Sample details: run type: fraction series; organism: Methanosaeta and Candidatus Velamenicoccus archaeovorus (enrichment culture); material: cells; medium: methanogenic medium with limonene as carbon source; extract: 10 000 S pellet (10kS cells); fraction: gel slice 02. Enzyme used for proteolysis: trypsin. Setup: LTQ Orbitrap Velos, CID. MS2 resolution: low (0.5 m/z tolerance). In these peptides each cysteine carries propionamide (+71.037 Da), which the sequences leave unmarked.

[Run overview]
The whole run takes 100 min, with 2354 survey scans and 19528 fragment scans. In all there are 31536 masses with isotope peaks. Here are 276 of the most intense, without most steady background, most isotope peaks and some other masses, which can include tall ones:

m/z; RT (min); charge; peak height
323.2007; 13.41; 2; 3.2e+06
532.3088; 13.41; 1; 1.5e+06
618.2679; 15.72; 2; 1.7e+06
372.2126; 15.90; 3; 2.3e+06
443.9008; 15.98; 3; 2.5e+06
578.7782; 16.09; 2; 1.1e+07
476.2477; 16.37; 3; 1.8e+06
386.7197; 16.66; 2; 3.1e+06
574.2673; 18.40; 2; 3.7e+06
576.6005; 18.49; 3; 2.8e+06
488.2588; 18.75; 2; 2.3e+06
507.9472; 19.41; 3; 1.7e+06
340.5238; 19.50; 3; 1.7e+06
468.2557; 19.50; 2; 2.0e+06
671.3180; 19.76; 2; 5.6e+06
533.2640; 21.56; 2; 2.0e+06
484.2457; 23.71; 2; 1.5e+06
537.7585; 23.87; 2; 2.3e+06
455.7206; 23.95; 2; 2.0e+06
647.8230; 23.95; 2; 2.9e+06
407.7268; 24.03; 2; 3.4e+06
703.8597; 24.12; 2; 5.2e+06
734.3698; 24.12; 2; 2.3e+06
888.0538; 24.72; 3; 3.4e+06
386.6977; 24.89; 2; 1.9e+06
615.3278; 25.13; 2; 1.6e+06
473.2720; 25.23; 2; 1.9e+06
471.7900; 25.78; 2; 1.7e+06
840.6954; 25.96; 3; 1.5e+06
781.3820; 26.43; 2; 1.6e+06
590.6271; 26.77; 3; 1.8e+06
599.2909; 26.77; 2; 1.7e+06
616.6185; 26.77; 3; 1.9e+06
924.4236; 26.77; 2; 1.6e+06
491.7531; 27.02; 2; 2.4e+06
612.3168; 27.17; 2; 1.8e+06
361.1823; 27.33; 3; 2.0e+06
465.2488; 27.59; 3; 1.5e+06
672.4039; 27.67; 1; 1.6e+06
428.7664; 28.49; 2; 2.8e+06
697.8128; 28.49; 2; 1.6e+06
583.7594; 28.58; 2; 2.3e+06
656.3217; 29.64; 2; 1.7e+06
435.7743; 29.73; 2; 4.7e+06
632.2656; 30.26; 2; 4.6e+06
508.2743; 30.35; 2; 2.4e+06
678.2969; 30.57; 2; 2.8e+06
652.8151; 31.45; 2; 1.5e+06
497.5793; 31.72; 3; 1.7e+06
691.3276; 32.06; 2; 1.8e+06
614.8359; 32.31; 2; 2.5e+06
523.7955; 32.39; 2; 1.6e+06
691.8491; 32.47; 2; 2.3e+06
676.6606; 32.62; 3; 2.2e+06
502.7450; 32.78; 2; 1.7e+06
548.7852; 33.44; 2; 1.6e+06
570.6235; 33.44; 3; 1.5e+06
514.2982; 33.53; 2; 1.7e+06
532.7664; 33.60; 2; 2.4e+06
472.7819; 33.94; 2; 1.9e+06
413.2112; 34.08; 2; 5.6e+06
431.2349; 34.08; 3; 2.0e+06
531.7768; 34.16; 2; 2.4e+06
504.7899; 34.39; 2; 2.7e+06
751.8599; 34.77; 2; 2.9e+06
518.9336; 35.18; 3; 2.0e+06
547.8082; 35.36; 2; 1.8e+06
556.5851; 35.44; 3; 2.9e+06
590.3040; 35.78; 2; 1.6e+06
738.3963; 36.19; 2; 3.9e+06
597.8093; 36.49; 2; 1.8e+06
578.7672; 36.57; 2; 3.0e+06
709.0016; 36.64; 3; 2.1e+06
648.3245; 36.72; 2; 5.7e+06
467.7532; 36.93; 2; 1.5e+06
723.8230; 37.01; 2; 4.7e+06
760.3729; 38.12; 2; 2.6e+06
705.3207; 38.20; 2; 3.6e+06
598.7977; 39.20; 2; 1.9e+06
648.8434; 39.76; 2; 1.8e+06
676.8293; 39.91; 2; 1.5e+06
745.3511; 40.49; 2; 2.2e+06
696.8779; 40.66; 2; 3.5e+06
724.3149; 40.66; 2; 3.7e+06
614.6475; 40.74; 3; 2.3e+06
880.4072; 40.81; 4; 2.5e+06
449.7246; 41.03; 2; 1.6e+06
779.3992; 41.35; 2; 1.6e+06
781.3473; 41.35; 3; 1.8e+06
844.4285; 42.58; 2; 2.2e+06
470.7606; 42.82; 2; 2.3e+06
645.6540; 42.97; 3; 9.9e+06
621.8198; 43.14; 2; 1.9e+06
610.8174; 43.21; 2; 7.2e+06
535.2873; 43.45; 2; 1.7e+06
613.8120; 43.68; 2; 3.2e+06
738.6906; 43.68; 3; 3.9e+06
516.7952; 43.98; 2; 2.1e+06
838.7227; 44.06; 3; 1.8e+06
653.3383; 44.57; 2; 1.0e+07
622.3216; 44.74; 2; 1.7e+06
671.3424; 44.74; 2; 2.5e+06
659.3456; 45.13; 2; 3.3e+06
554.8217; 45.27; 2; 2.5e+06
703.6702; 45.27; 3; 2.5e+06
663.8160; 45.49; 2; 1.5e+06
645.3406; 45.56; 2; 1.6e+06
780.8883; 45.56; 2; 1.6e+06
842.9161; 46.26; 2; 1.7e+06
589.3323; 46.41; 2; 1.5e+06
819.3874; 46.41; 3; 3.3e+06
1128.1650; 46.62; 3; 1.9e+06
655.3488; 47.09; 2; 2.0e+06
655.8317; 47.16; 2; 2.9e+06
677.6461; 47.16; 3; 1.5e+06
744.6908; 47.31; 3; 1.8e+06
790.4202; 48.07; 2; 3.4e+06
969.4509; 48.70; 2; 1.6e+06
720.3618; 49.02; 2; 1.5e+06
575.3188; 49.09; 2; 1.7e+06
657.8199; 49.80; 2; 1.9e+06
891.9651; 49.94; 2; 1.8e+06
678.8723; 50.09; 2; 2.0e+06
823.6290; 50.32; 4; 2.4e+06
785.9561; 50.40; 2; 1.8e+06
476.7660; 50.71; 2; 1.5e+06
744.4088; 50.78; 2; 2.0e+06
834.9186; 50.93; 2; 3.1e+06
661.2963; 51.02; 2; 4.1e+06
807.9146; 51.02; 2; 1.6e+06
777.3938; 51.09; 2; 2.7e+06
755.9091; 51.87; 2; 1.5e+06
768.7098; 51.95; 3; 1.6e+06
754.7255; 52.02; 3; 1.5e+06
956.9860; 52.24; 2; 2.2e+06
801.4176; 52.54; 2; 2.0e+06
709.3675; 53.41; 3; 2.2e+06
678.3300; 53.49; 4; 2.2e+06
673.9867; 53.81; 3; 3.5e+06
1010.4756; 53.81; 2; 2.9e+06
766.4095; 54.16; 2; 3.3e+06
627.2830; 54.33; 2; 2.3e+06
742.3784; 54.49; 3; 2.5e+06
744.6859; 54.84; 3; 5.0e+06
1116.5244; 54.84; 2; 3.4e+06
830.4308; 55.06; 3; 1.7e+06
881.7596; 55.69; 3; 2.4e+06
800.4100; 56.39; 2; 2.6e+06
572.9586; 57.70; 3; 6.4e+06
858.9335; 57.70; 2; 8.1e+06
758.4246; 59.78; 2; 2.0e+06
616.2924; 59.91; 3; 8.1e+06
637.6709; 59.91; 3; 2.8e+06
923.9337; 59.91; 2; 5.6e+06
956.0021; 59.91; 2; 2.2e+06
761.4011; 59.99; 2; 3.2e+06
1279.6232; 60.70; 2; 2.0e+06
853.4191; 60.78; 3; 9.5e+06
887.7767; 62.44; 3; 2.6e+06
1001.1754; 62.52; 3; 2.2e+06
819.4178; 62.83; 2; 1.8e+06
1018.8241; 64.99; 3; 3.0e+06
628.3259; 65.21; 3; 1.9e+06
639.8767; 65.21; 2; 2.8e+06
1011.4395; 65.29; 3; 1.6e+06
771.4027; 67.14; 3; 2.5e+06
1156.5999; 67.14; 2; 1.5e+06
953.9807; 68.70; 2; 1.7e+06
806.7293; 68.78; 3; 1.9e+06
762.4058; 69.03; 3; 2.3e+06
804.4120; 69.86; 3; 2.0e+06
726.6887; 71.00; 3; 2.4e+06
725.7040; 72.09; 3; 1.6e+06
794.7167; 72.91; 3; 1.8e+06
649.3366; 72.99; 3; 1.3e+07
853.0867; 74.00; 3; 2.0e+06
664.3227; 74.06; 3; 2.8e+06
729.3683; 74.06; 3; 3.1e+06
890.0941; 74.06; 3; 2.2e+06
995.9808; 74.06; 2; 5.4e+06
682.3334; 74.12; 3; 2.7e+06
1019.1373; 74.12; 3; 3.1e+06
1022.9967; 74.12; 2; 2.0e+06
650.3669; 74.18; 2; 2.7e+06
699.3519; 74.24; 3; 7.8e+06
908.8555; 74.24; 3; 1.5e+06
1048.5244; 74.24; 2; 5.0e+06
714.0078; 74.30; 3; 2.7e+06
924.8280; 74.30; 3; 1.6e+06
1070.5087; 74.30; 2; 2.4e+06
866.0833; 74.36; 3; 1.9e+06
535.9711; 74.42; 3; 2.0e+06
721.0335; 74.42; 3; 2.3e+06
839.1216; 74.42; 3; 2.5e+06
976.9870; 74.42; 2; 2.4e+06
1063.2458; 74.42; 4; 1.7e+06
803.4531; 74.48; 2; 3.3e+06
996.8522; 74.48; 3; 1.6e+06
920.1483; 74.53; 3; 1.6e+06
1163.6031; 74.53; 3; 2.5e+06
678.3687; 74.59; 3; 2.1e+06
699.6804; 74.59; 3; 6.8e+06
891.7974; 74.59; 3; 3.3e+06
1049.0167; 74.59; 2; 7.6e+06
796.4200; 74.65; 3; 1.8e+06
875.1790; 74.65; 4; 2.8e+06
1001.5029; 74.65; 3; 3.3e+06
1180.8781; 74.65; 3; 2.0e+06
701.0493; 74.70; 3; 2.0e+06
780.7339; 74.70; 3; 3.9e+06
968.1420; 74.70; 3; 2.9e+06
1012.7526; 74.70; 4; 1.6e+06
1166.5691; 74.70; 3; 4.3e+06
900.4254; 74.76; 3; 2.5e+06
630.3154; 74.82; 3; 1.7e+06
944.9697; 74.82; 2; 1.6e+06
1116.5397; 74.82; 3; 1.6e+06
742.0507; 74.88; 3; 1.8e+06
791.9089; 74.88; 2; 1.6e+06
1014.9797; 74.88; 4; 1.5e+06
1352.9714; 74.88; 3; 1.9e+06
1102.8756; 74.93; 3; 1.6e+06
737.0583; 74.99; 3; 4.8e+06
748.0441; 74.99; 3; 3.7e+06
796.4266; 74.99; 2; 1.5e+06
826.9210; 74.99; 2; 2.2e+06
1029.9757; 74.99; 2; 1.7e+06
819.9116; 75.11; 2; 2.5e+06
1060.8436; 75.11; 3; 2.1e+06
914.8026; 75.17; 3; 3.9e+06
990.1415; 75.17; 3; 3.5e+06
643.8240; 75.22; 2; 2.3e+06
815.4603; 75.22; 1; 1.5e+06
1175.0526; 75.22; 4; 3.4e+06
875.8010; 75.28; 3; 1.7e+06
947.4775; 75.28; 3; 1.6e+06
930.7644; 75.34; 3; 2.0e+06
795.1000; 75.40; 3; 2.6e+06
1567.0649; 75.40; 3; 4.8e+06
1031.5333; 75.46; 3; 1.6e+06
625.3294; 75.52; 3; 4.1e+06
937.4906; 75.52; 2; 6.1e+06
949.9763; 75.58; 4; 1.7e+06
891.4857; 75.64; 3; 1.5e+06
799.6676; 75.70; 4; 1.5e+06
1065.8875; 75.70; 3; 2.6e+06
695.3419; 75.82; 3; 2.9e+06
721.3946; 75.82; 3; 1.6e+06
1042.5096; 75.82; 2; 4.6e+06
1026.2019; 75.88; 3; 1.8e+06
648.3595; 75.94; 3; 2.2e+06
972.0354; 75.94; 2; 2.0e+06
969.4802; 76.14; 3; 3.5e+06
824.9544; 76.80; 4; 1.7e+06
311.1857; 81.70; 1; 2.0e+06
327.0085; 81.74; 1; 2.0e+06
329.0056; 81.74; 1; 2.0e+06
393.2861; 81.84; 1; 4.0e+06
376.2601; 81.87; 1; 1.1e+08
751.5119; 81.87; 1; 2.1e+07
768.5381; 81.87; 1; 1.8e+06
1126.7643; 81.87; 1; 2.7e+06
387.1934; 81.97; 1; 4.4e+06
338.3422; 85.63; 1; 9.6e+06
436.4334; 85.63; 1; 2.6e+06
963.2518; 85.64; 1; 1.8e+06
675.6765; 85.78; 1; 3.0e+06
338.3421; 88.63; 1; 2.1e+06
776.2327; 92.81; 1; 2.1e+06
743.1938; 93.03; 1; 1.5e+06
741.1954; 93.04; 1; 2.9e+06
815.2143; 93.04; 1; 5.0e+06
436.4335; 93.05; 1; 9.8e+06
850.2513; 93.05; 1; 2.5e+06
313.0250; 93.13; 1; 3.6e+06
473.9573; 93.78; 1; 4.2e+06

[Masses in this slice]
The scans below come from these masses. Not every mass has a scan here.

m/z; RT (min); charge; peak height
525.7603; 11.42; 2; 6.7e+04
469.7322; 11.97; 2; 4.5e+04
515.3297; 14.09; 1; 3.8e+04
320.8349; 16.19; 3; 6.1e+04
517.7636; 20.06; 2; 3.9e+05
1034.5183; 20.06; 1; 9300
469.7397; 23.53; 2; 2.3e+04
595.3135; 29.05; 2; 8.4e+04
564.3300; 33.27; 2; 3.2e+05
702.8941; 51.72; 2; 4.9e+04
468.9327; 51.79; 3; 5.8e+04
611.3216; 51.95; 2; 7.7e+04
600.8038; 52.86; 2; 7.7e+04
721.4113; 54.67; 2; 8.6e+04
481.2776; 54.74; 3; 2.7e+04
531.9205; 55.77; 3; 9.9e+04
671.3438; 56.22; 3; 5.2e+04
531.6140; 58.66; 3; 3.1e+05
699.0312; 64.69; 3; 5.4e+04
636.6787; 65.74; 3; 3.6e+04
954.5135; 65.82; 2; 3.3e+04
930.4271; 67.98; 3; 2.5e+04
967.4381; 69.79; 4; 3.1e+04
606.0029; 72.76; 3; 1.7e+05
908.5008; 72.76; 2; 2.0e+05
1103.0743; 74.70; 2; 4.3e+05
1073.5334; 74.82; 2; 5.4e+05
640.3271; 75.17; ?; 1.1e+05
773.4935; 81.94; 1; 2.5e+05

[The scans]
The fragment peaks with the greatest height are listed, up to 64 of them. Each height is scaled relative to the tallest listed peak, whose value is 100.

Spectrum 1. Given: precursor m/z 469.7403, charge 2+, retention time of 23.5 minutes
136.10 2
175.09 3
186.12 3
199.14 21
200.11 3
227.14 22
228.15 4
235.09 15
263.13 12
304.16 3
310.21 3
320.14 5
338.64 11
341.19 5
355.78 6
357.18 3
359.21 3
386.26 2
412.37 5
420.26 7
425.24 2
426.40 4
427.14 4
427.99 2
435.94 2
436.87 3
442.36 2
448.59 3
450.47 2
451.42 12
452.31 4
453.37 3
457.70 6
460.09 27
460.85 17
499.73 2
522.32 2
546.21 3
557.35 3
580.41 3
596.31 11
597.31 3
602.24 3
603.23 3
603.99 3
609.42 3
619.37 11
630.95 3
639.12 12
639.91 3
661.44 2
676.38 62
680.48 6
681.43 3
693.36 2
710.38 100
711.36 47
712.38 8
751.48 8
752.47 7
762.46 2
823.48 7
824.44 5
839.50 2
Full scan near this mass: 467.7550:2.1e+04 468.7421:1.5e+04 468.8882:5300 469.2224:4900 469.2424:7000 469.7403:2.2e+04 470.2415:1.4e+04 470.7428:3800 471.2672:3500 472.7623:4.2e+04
Hits:
1. VYGPYPSR (confidence 99%)
Fragment matches:
immonium Y: 136.10
y(1): 175.09
a(2): 235.09
b(2): 263.13
b(3): 320.14
y(6)++: 338.64
y(3)-H2O: 341.19
y(3): 359.21
y(4): 522.32
b(5): 580.41
y(5): 619.37
y(6): 676.38
y(7): 839.50

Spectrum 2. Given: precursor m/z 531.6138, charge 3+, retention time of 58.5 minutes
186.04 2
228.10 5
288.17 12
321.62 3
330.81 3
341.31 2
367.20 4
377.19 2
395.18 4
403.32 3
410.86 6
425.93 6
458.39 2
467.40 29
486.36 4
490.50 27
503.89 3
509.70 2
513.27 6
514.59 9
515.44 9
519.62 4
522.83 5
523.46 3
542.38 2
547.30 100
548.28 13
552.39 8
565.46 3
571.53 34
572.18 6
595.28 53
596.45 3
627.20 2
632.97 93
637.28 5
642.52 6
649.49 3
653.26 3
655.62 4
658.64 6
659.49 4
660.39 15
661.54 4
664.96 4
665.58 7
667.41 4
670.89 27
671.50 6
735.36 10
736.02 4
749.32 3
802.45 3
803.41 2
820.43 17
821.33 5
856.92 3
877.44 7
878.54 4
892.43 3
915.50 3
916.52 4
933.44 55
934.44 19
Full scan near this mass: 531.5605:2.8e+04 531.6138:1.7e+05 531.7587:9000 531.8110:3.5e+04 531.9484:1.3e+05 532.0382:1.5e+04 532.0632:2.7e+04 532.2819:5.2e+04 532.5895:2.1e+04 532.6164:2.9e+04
Hits: no reliable match

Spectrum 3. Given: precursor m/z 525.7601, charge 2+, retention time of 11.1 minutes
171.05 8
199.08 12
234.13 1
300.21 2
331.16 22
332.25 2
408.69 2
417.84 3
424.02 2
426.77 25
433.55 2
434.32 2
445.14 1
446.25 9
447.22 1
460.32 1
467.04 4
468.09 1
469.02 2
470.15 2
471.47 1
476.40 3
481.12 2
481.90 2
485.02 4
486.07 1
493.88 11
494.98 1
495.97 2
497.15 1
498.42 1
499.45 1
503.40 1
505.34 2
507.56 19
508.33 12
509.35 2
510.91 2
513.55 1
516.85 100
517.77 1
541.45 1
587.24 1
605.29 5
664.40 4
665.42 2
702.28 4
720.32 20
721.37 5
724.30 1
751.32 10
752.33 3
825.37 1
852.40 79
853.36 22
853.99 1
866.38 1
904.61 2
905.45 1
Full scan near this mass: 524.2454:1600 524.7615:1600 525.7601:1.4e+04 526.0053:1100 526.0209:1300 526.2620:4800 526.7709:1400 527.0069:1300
Hits:
1. VVTSM[Oxidation]ADPSK (confidence 99%)
Fragment matches:
a(2): 171.05
b(2): 199.08
b(3): 300.21
y(3): 331.16
y(8)-H2O++: 417.84
y(8)++: 426.77
y(4): 446.25
y(4) M+1: 447.22
y(9)++: 476.40
precursor-H2O++: 516.85
b(6): 605.29
y(6): 664.40
y(6) M+1: 665.42
b(7)-H2O: 702.28
b(7): 720.32
b(7) M+1: 721.37
y(7): 751.32
y(7) M+1: 752.33
y(8): 852.40
y(8) M+1: 853.36

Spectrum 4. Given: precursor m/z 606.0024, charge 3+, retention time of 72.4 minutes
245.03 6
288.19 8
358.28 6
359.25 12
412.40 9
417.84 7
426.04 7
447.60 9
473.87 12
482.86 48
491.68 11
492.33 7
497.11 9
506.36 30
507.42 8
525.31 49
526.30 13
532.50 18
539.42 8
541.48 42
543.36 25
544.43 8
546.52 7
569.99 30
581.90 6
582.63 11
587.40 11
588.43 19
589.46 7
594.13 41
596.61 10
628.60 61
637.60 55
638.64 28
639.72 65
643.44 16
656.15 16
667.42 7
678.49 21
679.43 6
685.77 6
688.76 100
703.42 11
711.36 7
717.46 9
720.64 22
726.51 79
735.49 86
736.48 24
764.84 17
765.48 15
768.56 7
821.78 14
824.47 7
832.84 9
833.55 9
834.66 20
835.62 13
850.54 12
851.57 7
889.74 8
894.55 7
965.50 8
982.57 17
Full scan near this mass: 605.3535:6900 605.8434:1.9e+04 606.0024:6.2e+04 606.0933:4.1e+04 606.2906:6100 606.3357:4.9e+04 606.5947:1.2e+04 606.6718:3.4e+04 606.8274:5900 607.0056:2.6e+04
Hits:
1. ESVNIPAISAVGATFALR (confidence 99%)
Fragment matches:
y(3): 359.25
y(8)++: 417.84
b(10)-H2O++: 482.86
y(10)++: 497.11
y(4): 506.36
y(4) M+1: 507.42
b(5)-H2O: 525.31
b(11)-H2O++: 532.50
b(11)++: 541.48
b(5): 543.36
b(12)++: 569.99
b(13)-H2O++: 596.61
y(13)-H2O++: 628.60
y(13)++: 637.60
b(14)++: 656.15
y(6): 678.49
y(6) M+1: 679.43
b(7): 711.36
y(7)-H2O: 717.46
b(15)-H2O++: 720.64
y(7): 735.49
y(7) M+1: 736.48
b(16)++: 764.84
b(17)++: 821.78
b(8): 824.47
y(8): 834.66
y(8) M+1: 835.62
b(9)-NH3: 894.55
b(10): 982.57

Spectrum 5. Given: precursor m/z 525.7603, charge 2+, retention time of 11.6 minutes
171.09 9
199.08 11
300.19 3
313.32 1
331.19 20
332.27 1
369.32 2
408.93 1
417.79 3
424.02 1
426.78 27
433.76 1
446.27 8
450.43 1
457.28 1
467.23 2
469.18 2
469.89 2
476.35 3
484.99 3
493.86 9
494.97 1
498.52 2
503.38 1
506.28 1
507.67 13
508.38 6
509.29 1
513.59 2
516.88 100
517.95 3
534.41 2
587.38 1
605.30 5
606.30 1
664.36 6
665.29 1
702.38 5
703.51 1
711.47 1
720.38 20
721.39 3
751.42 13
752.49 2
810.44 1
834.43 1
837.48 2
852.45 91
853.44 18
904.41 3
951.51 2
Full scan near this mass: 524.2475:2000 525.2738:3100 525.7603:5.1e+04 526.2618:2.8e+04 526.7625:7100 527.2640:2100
Same precursor as scan 3 and at about the same time. Recurring here: that scan's b(7), y(3), y(4), y(6), y(7), y(8), y(8)++ and y(9)++.
Hits:
1. VVTSM[Oxidation]ADPSK (confidence 99%)
Fragment matches:
a(2): 171.09
b(2): 199.08
b(3): 300.19
y(3): 331.19
y(8)-H2O++: 417.79
y(8)++: 426.78
y(4): 446.27
y(9)++: 476.35
precursor-H2O++: 516.88
b(6): 605.30
b(6) M+1: 606.30
y(6): 664.36
y(6) M+1: 665.29
b(7)-H2O: 702.38
b(7)-H2O M+1: 703.51
b(7): 720.38
b(7) M+1: 721.39
y(7): 751.42
y(7) M+1: 752.49
y(8): 852.45
y(8) M+1: 853.44
b(9): 904.41

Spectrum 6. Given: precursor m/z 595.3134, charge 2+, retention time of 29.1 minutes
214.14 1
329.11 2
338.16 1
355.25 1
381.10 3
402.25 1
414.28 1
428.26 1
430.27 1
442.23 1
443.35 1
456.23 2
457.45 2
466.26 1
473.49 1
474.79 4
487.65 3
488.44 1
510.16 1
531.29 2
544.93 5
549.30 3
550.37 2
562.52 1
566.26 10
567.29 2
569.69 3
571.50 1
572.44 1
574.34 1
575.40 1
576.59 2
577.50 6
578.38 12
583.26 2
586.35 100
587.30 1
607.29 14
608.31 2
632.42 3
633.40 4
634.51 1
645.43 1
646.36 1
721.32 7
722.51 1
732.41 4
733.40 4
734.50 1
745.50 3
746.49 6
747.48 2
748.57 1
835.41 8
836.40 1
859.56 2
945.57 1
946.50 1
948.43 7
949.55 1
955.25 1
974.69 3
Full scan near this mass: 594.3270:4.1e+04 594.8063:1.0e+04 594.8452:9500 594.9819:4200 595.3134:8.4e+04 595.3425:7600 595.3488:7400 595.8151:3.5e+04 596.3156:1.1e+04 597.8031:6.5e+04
Hits:
1. QLLNNPEYAK (confidence 98%)
Fragment matches:
y(3): 381.10
y(8)++: 474.79
b(5)-NH3: 566.26
b(5)-NH3 M+1: 567.29
precursor-H2O++: 586.35
y(5): 607.29
y(5) M+1: 608.31
y(6): 721.32
y(6) M+1: 722.51
y(7): 835.41
y(7) M+1: 836.40
y(8): 948.43
y(8) M+1: 949.55

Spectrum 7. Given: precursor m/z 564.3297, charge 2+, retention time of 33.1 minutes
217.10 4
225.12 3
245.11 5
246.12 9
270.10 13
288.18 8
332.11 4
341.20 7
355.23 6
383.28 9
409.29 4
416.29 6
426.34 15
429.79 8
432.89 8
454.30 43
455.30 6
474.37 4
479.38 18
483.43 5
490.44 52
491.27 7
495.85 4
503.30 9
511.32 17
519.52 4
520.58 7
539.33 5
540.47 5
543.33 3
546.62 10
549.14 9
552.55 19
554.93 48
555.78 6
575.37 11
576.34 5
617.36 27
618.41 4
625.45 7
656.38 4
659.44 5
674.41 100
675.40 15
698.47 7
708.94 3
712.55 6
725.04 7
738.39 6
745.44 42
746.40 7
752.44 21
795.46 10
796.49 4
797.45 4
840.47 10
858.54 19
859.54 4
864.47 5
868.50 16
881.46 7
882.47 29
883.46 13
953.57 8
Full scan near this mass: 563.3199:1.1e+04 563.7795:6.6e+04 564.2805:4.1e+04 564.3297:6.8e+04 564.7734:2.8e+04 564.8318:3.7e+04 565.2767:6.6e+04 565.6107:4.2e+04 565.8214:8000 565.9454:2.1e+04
Hits:
1. GIVLAGGGSQLR (confidence 99%)
Fragment matches:
b(3): 270.10
y(2): 288.18
a(4): 355.23
b(4): 383.28
y(3): 416.29
a(5): 426.34
y(9)++: 429.79
b(5): 454.30
b(5) M+1: 455.30
y(10)++: 479.38
y(4): 503.30
b(6): 511.32
y(5)-NH3: 543.33
precursor-H2O++: 554.93
y(6): 617.36
y(6) M+1: 618.41
b(8): 625.45
y(7)-H2O: 656.38
y(7): 674.41
y(7) M+1: 675.40
b(9): 712.55
y(8): 745.44
y(8) M+1: 746.40
b(10): 840.47
y(9): 858.54
y(9) M+1: 859.54
b(11): 953.57

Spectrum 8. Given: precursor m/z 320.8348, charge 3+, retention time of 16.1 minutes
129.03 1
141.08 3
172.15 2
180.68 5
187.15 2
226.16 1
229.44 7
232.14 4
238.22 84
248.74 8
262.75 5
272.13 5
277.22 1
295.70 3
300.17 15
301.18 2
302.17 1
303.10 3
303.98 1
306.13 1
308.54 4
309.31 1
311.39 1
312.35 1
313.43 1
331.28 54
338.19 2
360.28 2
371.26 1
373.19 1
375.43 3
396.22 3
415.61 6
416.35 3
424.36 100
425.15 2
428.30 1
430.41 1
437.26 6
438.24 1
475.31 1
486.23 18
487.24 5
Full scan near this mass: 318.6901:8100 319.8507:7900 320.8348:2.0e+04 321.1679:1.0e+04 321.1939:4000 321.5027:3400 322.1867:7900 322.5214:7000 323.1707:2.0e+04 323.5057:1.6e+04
Hits:
1. IWADDKGR (confidence 99%)
Fragment matches:
y(2): 232.14
y(4)++: 238.22
a(2): 272.13
y(5)++: 295.70
b(2): 300.17
y(6)++: 331.28
y(7)++: 424.36
b(4): 486.23
b(4) M+1: 487.24

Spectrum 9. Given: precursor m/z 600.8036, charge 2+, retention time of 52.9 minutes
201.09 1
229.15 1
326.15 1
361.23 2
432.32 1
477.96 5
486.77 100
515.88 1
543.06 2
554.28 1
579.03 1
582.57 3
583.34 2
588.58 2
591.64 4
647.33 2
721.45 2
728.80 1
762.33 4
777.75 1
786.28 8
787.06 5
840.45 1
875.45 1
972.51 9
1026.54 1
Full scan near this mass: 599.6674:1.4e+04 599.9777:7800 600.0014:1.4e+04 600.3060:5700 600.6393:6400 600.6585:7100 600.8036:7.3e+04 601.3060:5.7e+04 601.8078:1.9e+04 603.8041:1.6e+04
Hits:
1. DLPLDNTAWR (confidence 99%)
Fragment matches:
b(2): 229.15
b(3): 326.15
y(2): 361.23
y(8)-H2O++: 477.96
y(8)++: 486.77
b(5): 554.28
y(5): 647.33
y(6): 762.33
b(8): 840.45
y(8): 972.51
b(9): 1026.54

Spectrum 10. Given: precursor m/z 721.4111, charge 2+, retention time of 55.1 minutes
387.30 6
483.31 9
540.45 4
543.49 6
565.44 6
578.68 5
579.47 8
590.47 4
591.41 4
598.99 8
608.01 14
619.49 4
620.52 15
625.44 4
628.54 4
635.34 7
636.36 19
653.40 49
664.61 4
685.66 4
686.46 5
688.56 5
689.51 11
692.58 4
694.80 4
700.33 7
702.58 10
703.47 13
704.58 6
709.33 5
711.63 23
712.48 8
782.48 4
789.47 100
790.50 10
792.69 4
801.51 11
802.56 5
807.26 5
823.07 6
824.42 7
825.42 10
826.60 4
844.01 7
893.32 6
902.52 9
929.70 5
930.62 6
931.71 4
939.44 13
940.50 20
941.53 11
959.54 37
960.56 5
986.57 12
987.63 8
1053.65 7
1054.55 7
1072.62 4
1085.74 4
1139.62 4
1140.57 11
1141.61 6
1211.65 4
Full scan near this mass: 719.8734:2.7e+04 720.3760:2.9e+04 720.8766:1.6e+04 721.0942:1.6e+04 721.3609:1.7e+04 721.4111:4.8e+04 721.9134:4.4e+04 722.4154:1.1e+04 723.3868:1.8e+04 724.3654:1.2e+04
Hits:
1. VAQALGLPPSVFSR (confidence 90%)
Fragment matches:
b(5): 483.31
b(6): 540.45
a(7): 625.44
b(7)-H2O: 635.34
b(7)-NH3 or y(12)++: 636.36
b(7): 653.40
y(7): 789.47
y(7) M+1: 790.50
y(8): 902.52
y(9): 959.54
y(9) M+1: 960.56
y(10)-H2O: 1054.55
y(10): 1072.62

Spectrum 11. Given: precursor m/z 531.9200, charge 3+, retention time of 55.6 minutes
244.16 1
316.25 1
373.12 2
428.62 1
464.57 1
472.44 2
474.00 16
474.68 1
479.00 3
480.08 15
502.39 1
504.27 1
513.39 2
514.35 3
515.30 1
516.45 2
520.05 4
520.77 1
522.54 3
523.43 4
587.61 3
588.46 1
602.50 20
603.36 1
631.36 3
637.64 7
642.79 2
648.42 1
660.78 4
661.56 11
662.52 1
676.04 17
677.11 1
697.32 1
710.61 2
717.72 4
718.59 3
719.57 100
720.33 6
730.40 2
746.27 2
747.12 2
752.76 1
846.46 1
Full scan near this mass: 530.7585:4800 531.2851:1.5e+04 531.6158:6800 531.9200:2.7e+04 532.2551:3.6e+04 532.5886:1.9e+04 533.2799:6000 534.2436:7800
Hits:
1. GVSFMENVVDFHGR (confidence 99%)
Fragment matches:
y(8)++: 472.44
y(12)+++: 480.08
b(5): 522.54
y(10)++: 602.50
y(5): 631.36
y(11)++: 676.04
y(12)++: 719.57

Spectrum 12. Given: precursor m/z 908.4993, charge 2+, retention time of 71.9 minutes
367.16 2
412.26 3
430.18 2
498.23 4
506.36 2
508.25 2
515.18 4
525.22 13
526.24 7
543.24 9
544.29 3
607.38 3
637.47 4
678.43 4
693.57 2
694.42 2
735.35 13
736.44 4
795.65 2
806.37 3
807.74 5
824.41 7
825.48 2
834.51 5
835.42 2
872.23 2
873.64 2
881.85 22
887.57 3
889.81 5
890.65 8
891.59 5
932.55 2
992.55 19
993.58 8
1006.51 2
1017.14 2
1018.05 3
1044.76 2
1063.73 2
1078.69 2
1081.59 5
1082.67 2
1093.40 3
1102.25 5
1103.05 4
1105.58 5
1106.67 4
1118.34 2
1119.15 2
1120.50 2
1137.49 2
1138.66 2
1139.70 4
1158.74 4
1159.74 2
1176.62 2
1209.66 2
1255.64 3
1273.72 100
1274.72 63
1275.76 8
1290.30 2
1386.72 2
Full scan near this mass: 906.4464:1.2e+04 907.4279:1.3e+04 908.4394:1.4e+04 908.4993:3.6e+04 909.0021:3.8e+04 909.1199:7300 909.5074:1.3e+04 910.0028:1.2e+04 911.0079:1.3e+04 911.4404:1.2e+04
Same neutral mass as scan 4, at another charge and at about the same time. The peaks in common include scan 4's b(5), b(8), y(4), y(6), y(7), y(8) and y(13)++.
Hits:
1. ESVNIPAISAVGATFALR (confidence 99%)
Fragment matches:
b(4)-H2O: 412.26
b(4): 430.18
y(4): 506.36
a(5): 515.18
b(5)-H2O: 525.22
b(5): 543.24
b(5) M+1: 544.29
y(5): 607.38
y(13)++: 637.47
y(6): 678.43
b(7)-NH3: 694.42
y(7): 735.35
y(7) M+1: 736.44
b(8)-H2O: 806.37
b(8): 824.41
b(8) M+1: 825.48
y(8): 834.51
y(8) M+1: 835.42
y(9)-H2O: 887.57
y(10): 992.55
y(10) M+1: 993.58
b(11): 1081.59
b(11) M+1: 1082.67
y(11): 1105.58
y(11) M+1: 1106.67
b(12)-H2O: 1120.50
b(12): 1138.66
y(12)-H2O: 1158.74
y(12): 1176.62
b(13): 1209.66
y(13)-H2O: 1255.64
y(13): 1273.72
y(13) M+1: 1274.72
y(14): 1386.72

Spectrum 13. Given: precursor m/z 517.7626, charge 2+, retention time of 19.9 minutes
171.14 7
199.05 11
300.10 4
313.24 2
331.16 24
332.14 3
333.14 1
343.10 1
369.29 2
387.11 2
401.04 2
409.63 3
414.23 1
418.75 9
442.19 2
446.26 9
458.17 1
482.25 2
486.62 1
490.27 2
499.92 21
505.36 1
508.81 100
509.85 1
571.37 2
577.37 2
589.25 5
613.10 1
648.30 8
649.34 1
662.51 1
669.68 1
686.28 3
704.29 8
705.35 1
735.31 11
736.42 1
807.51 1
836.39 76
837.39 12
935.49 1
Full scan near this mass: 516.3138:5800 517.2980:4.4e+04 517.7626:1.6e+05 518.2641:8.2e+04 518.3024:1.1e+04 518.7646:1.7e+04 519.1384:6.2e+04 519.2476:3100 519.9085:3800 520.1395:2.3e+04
Compared with scan 3, this peptide measures about 15.99 Da lighter. Recurring here: scan 3's b(2), b(3), y(3) and y(4). Shifted by that mass: that scan's b(6) to 589.25, b(7) to 704.29, y(6) to 648.30, y(7) to 735.31, y(8) to 836.39.
Hits:
1. VVTSMADPSK (confidence 99%)
Fragment matches:
a(2): 171.14
b(2): 199.05
b(3): 300.10
y(3): 331.16
b(4)-H2O: 369.29
y(8)-H2O++: 409.63
y(8)++: 418.75
y(4): 446.26
a(5): 490.27
precursor-H2O++: 508.81
b(6)-H2O: 571.37
b(6): 589.25
y(6): 648.30
y(6) M+1: 649.34
b(7)-H2O: 686.28
b(7): 704.29
b(7) M+1: 705.35
y(7): 735.31
y(7) M+1: 736.42
y(8): 836.39
y(8) M+1: 837.39

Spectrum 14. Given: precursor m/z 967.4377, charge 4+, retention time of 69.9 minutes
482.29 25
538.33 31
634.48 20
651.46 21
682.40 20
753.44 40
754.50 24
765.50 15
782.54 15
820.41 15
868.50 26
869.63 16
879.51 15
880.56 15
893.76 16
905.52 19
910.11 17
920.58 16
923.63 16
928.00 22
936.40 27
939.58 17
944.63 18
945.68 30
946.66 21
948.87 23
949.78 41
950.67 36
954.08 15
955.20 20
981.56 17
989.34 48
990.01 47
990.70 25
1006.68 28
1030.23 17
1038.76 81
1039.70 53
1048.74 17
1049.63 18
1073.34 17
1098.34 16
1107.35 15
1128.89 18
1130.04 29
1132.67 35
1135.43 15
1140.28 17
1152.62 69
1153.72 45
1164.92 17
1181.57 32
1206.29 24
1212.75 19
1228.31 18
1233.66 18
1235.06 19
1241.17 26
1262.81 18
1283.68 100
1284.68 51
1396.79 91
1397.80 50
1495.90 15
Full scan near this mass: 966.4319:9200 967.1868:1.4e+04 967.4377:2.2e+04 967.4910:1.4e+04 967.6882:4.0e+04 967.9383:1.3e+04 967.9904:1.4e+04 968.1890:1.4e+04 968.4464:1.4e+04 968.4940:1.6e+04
Hits: none found

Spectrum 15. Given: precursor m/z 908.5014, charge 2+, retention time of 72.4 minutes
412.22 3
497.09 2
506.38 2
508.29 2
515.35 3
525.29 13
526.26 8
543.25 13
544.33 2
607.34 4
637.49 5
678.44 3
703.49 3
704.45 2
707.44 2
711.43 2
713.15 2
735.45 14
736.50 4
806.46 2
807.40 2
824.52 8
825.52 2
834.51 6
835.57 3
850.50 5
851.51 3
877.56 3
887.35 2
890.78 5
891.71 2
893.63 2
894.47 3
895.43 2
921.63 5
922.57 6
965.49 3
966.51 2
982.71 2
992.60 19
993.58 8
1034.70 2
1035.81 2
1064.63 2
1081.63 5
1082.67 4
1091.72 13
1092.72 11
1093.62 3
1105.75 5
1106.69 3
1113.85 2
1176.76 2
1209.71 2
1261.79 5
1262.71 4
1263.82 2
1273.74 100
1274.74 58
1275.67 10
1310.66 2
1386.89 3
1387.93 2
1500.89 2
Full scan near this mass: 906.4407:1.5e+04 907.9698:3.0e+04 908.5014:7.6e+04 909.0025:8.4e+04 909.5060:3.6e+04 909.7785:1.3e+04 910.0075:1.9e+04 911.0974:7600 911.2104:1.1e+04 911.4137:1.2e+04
The same neutral mass as scan 4, at another charge and at about the same time. The peaks in common include that scan's b(5), b(7), b(8), y(4), y(6), y(7), y(8) and y(13)++.
Hits:
1. ESVNIPAISAVGATFALR (confidence 99%)
Fragment matches:
b(4)-H2O: 412.22
y(4): 506.38
a(5): 515.35
b(5)-H2O: 525.29
b(5): 543.25
b(5) M+1: 544.33
y(5): 607.34
y(13)++: 637.49
y(6): 678.44
b(7): 711.43
y(7): 735.45
y(7) M+1: 736.50
b(8)-H2O: 806.46
b(8)-NH3: 807.40
b(8): 824.52
b(8) M+1: 825.52
y(8): 834.51
y(8) M+1: 835.57
b(9)-NH3: 894.47
b(9)-NH3 M+1: 895.43
b(10)-NH3: 965.49
y(10): 992.60
y(10) M+1: 993.58
b(11)-NH3: 1064.63
b(11): 1081.63
b(11) M+1: 1082.67
y(11): 1105.75
y(11) M+1: 1106.69
b(13): 1209.71
y(13): 1273.74
y(13) M+1: 1274.74
y(14): 1386.89
y(14) M+1: 1387.93

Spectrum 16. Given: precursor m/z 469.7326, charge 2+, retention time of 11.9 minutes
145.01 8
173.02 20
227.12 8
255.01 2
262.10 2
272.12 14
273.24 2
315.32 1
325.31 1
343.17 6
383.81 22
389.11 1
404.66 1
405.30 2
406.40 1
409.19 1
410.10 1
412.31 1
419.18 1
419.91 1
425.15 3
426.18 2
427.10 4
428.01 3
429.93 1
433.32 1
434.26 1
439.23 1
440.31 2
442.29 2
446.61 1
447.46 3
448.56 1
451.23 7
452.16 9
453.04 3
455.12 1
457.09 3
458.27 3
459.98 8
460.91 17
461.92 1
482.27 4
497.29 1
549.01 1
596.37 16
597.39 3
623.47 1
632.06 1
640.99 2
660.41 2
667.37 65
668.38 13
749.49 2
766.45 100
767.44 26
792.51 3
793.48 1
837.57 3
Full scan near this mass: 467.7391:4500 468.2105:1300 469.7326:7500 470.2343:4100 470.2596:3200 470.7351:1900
Hits:
1. TAVANGYDK (confidence 99%)
Fragment matches:
a(2): 145.01
b(2): 173.02
b(3): 272.12
b(4): 343.17
y(7)++: 383.81
y(3): 425.15
b(5)-NH3: 440.31
b(5): 457.09
precursor-H2O++: 460.91
y(4): 482.27
y(5): 596.37
y(5) M+1: 597.39
y(6): 667.37
y(6) M+1: 668.38
y(7): 766.45
y(7) M+1: 767.44
b(8): 792.51
b(8) M+1: 793.48
y(8): 837.57

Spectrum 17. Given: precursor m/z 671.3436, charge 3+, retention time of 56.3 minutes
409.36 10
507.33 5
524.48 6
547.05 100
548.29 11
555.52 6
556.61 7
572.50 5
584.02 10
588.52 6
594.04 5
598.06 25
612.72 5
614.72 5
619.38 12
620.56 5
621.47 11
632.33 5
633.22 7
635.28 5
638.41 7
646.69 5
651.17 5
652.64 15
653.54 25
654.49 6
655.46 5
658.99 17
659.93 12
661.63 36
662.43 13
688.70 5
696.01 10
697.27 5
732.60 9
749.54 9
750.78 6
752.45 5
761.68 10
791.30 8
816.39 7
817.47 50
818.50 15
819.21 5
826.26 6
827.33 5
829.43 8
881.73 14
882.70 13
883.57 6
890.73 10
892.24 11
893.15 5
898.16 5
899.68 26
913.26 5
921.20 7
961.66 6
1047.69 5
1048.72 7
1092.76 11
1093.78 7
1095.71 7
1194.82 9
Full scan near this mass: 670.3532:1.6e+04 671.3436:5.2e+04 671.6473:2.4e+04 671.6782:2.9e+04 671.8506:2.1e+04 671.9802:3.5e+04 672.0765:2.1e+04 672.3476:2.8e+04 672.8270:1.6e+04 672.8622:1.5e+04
Hits:
1. YRIDGVLYDVPVPETM[Oxidation]K selected as M+1 (confidence 95%)
Fragment matches:
b(7)++ or y(7)++: 409.36
y(4): 524.48
y(10)++ or b(10)++: 598.06
y(5): 621.47
b(12)++: 696.01
y(13)++: 732.60
y(7) or b(7): 817.47
b(9): 1095.71
b(10) or y(10): 1194.82

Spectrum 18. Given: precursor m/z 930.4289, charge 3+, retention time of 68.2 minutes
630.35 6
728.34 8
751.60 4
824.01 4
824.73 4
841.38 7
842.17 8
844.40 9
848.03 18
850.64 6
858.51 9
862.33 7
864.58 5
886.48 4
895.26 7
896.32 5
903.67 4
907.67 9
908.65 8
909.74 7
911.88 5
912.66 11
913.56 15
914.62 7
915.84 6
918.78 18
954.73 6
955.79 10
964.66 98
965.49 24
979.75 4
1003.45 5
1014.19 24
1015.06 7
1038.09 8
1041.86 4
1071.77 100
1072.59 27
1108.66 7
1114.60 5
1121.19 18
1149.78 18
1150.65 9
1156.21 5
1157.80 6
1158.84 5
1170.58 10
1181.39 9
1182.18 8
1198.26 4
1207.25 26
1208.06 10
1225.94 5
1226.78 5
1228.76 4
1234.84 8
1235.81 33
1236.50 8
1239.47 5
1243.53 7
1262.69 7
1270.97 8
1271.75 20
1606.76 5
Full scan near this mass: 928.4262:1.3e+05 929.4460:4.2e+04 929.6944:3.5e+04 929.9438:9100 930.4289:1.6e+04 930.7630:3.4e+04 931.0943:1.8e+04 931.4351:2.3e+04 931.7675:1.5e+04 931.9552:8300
Hits:
1. FTAGN[Deamidated]GVDVPDTLDDSNMVAFGKDFR (confidence 90%)
Fragment matches:
b(7)-H2O: 630.35
b(9)-H2O: 844.40
y(24)+++: 848.03
y(15)++: 858.51
b(9): 862.33
y(17)-H2O++ or y(17)-NH3++: 955.79
y(17)++: 964.66
y(18)++: 1014.19
y(19)++: 1071.77
y(20)++: 1121.19
y(21)++: 1149.78
y(22)++: 1207.25
b(24)++: 1234.84
y(23)++: 1235.81
y(24)++: 1270.97
y(11): 1271.75

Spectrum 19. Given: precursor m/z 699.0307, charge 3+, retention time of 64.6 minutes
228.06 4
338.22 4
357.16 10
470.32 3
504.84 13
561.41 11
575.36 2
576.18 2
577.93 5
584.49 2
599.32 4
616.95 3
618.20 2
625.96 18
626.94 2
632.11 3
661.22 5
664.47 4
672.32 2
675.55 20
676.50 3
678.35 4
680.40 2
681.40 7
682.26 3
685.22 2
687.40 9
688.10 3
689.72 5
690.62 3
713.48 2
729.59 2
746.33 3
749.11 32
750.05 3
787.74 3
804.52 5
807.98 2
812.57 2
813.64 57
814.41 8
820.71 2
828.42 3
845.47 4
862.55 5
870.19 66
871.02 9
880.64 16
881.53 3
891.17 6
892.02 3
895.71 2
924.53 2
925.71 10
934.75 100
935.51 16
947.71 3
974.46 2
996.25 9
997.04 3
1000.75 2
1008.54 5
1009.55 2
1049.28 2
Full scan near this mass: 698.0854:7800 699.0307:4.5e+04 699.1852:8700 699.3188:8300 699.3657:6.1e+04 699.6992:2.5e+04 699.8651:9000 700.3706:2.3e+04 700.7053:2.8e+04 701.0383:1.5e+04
Hits:
1. NLEIEFVEIPVVHGQTDR (confidence 99%)
Fragment matches:
b(2): 228.06
b(3): 357.16
b(4): 470.32
y(9)++: 504.84
y(10)++: 561.41
b(5): 599.32
y(11)++: 625.96
y(12)++: 675.55
y(6): 713.48
b(6): 746.33
y(13)++: 749.11
y(14)++: 813.64
b(7)-NH3: 828.42
b(7): 845.47
y(15)++: 870.19
y(16)-H2O++: 925.71
y(16)++: 934.75
b(8): 974.46
y(9): 1008.54
y(9) M+1: 1009.55

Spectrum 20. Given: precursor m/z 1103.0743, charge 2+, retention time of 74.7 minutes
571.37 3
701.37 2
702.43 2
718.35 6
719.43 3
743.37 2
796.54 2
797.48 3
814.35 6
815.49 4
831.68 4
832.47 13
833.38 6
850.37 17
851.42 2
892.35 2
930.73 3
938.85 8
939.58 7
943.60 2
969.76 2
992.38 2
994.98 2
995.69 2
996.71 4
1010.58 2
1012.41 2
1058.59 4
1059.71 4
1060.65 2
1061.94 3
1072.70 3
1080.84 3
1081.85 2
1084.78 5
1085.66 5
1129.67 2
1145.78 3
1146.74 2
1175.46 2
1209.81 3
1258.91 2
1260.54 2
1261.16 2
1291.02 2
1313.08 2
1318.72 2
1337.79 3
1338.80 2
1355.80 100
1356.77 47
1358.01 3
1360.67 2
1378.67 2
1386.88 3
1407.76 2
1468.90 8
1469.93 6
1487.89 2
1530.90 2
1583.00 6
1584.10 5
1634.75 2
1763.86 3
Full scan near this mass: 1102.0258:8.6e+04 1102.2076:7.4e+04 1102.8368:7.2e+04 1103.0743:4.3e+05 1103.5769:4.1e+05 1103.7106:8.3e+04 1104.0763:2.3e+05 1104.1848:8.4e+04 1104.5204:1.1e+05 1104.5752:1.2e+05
Hits:
1. SETASFNIPLSNLIFEPTPK (confidence 99%)
Fragment matches:
y(5): 571.37
y(6): 718.35
b(8)-H2O: 832.47
b(8): 850.37
b(8) M+1: 851.42
y(18)++: 994.98
y(9): 1058.59
y(10): 1145.78
y(10) M+1: 1146.74
y(12)-H2O: 1337.79
y(12): 1355.80
y(12) M+1: 1356.77
y(13): 1468.90
y(13) M+1: 1469.93
b(14): 1487.89
y(14): 1583.00
y(14) M+1: 1584.10
b(16): 1763.86

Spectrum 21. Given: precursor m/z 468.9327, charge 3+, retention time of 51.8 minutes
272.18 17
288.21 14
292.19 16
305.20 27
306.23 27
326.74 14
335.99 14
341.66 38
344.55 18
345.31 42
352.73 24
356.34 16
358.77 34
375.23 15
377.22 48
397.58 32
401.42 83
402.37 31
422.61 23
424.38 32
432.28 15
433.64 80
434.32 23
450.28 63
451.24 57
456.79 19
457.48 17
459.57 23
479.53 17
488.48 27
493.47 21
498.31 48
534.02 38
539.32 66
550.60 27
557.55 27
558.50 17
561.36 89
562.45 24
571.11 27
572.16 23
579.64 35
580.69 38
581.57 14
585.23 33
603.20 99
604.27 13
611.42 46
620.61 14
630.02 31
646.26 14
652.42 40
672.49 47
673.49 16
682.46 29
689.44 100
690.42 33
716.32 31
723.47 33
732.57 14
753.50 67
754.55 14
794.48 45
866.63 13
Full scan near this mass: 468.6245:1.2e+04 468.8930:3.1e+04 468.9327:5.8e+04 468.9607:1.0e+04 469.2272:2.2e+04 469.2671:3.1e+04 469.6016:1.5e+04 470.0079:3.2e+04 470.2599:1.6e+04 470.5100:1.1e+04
Hits:
1. IGGAQAIAALAYGTK (confidence 99%)
Fragment matches:
y(3)-NH3: 288.21
y(3): 305.20
b(7)++: 306.23
y(6)++: 326.74
b(8)++: 341.66
b(9)++: 377.22
b(6): 498.31
y(5): 539.32
b(13)++: 579.64
b(7): 611.42
b(14)++: 630.02
y(6): 652.42
b(8): 682.46
y(7): 723.47
b(9): 753.50
b(9) M+1: 754.55
y(8): 794.48
b(10): 866.63

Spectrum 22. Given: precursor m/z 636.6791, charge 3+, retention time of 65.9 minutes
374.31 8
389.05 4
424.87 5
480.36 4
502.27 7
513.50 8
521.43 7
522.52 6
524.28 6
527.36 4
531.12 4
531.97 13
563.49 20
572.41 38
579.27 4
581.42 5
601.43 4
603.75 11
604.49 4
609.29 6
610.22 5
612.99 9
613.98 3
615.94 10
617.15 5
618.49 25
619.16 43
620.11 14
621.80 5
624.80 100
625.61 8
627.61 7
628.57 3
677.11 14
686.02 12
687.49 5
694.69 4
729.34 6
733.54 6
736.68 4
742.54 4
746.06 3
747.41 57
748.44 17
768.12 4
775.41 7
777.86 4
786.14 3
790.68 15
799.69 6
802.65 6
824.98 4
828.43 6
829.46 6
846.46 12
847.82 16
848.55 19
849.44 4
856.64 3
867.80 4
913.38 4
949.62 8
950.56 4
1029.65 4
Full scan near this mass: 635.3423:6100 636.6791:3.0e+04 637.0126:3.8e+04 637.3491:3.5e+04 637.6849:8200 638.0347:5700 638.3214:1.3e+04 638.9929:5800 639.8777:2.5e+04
Hits:
1. EYNLNLVLTTPNVVYR (confidence 90%)
Fragment matches:
y(6)++ or b(6)++: 374.31
b(4)-H2O: 502.27
y(9)++: 531.97
b(10)-H2O++ or y(10)-H2O++: 572.41
y(12)-H2O++: 686.02
y(6) or b(6): 747.41
b(7)-H2O: 828.43
b(7): 846.46
y(7): 848.55
y(7) M+1: 849.44
y(8): 949.62
y(8) M+1: 950.56

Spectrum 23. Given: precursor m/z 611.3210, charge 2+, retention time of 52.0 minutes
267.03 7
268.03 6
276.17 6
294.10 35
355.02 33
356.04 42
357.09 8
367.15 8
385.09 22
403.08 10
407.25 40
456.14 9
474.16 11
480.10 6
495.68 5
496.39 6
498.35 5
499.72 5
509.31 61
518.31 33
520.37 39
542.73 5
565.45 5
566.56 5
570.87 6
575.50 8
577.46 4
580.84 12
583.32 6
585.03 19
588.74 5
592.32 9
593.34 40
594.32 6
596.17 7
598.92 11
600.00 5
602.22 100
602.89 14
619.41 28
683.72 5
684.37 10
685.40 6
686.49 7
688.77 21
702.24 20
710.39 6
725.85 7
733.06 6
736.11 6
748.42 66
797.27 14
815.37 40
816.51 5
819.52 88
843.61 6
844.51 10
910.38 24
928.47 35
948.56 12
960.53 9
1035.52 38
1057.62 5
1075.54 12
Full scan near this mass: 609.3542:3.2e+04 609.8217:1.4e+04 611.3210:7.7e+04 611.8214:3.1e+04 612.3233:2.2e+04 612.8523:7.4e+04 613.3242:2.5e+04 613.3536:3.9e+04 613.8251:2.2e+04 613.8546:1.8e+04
Hits:
1. ADSEAEVLIFK (confidence 99%)
Fragment matches:
y(2)-H2O: 276.17
y(2): 294.10
b(4)-H2O: 385.09
b(4): 403.08
y(3): 407.25
b(5)-H2O: 456.14
b(5): 474.16
y(9)++: 518.31
y(4): 520.37
precursor-H2O++: 602.22
y(5): 619.41
b(7)-H2O: 684.37
b(7)-H2O M+1: 685.40
b(7): 702.24
y(6): 748.42
b(8)-H2O: 797.27
b(8): 815.37
b(8) M+1: 816.51
y(7): 819.52
b(9)-H2O: 910.38
b(9): 928.47
y(8): 948.56
y(9): 1035.52
b(10)-H2O: 1057.62
b(10): 1075.54

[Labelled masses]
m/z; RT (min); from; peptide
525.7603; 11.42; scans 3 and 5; VVTSM[Oxidation]ADPSK
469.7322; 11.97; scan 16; TAVANGYDK
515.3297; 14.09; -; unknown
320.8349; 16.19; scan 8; IWADDKGR
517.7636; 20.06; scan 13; VVTSMADPSK
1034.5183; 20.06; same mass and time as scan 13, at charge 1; VVTSMADPSK
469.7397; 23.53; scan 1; VYGPYPSR
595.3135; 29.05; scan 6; QLLNNPEYAK
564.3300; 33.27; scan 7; GIVLAGGGSQLR
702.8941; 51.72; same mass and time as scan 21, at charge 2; IGGAQAIAALAYGTK
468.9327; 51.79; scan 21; IGGAQAIAALAYGTK
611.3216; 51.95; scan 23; ADSEAEVLIFK
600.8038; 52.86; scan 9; DLPLDNTAWR
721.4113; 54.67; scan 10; VAQALGLPPSVFSR
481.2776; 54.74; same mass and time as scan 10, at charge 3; VAQALGLPPSVFSR
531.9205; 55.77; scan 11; GVSFMENVVDFHGR
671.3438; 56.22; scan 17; YRIDGVLYDVPVPETM[Oxidation]K selected as M+1
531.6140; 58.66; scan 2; unknown
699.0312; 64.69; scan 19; NLEIEFVEIPVVHGQTDR
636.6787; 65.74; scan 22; EYNLNLVLTTPNVVYR
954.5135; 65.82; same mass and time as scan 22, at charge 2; EYNLNLVLTTPNVVYR
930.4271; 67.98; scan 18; FTAGN[Deamidated]GVDVPDTLDDSNMVAFGKDFR
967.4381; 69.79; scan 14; unknown
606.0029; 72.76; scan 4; ESVNIPAISAVGATFALR
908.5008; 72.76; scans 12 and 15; ESVNIPAISAVGATFALR
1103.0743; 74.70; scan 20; SETASFNIPLSNLIFEPTPK
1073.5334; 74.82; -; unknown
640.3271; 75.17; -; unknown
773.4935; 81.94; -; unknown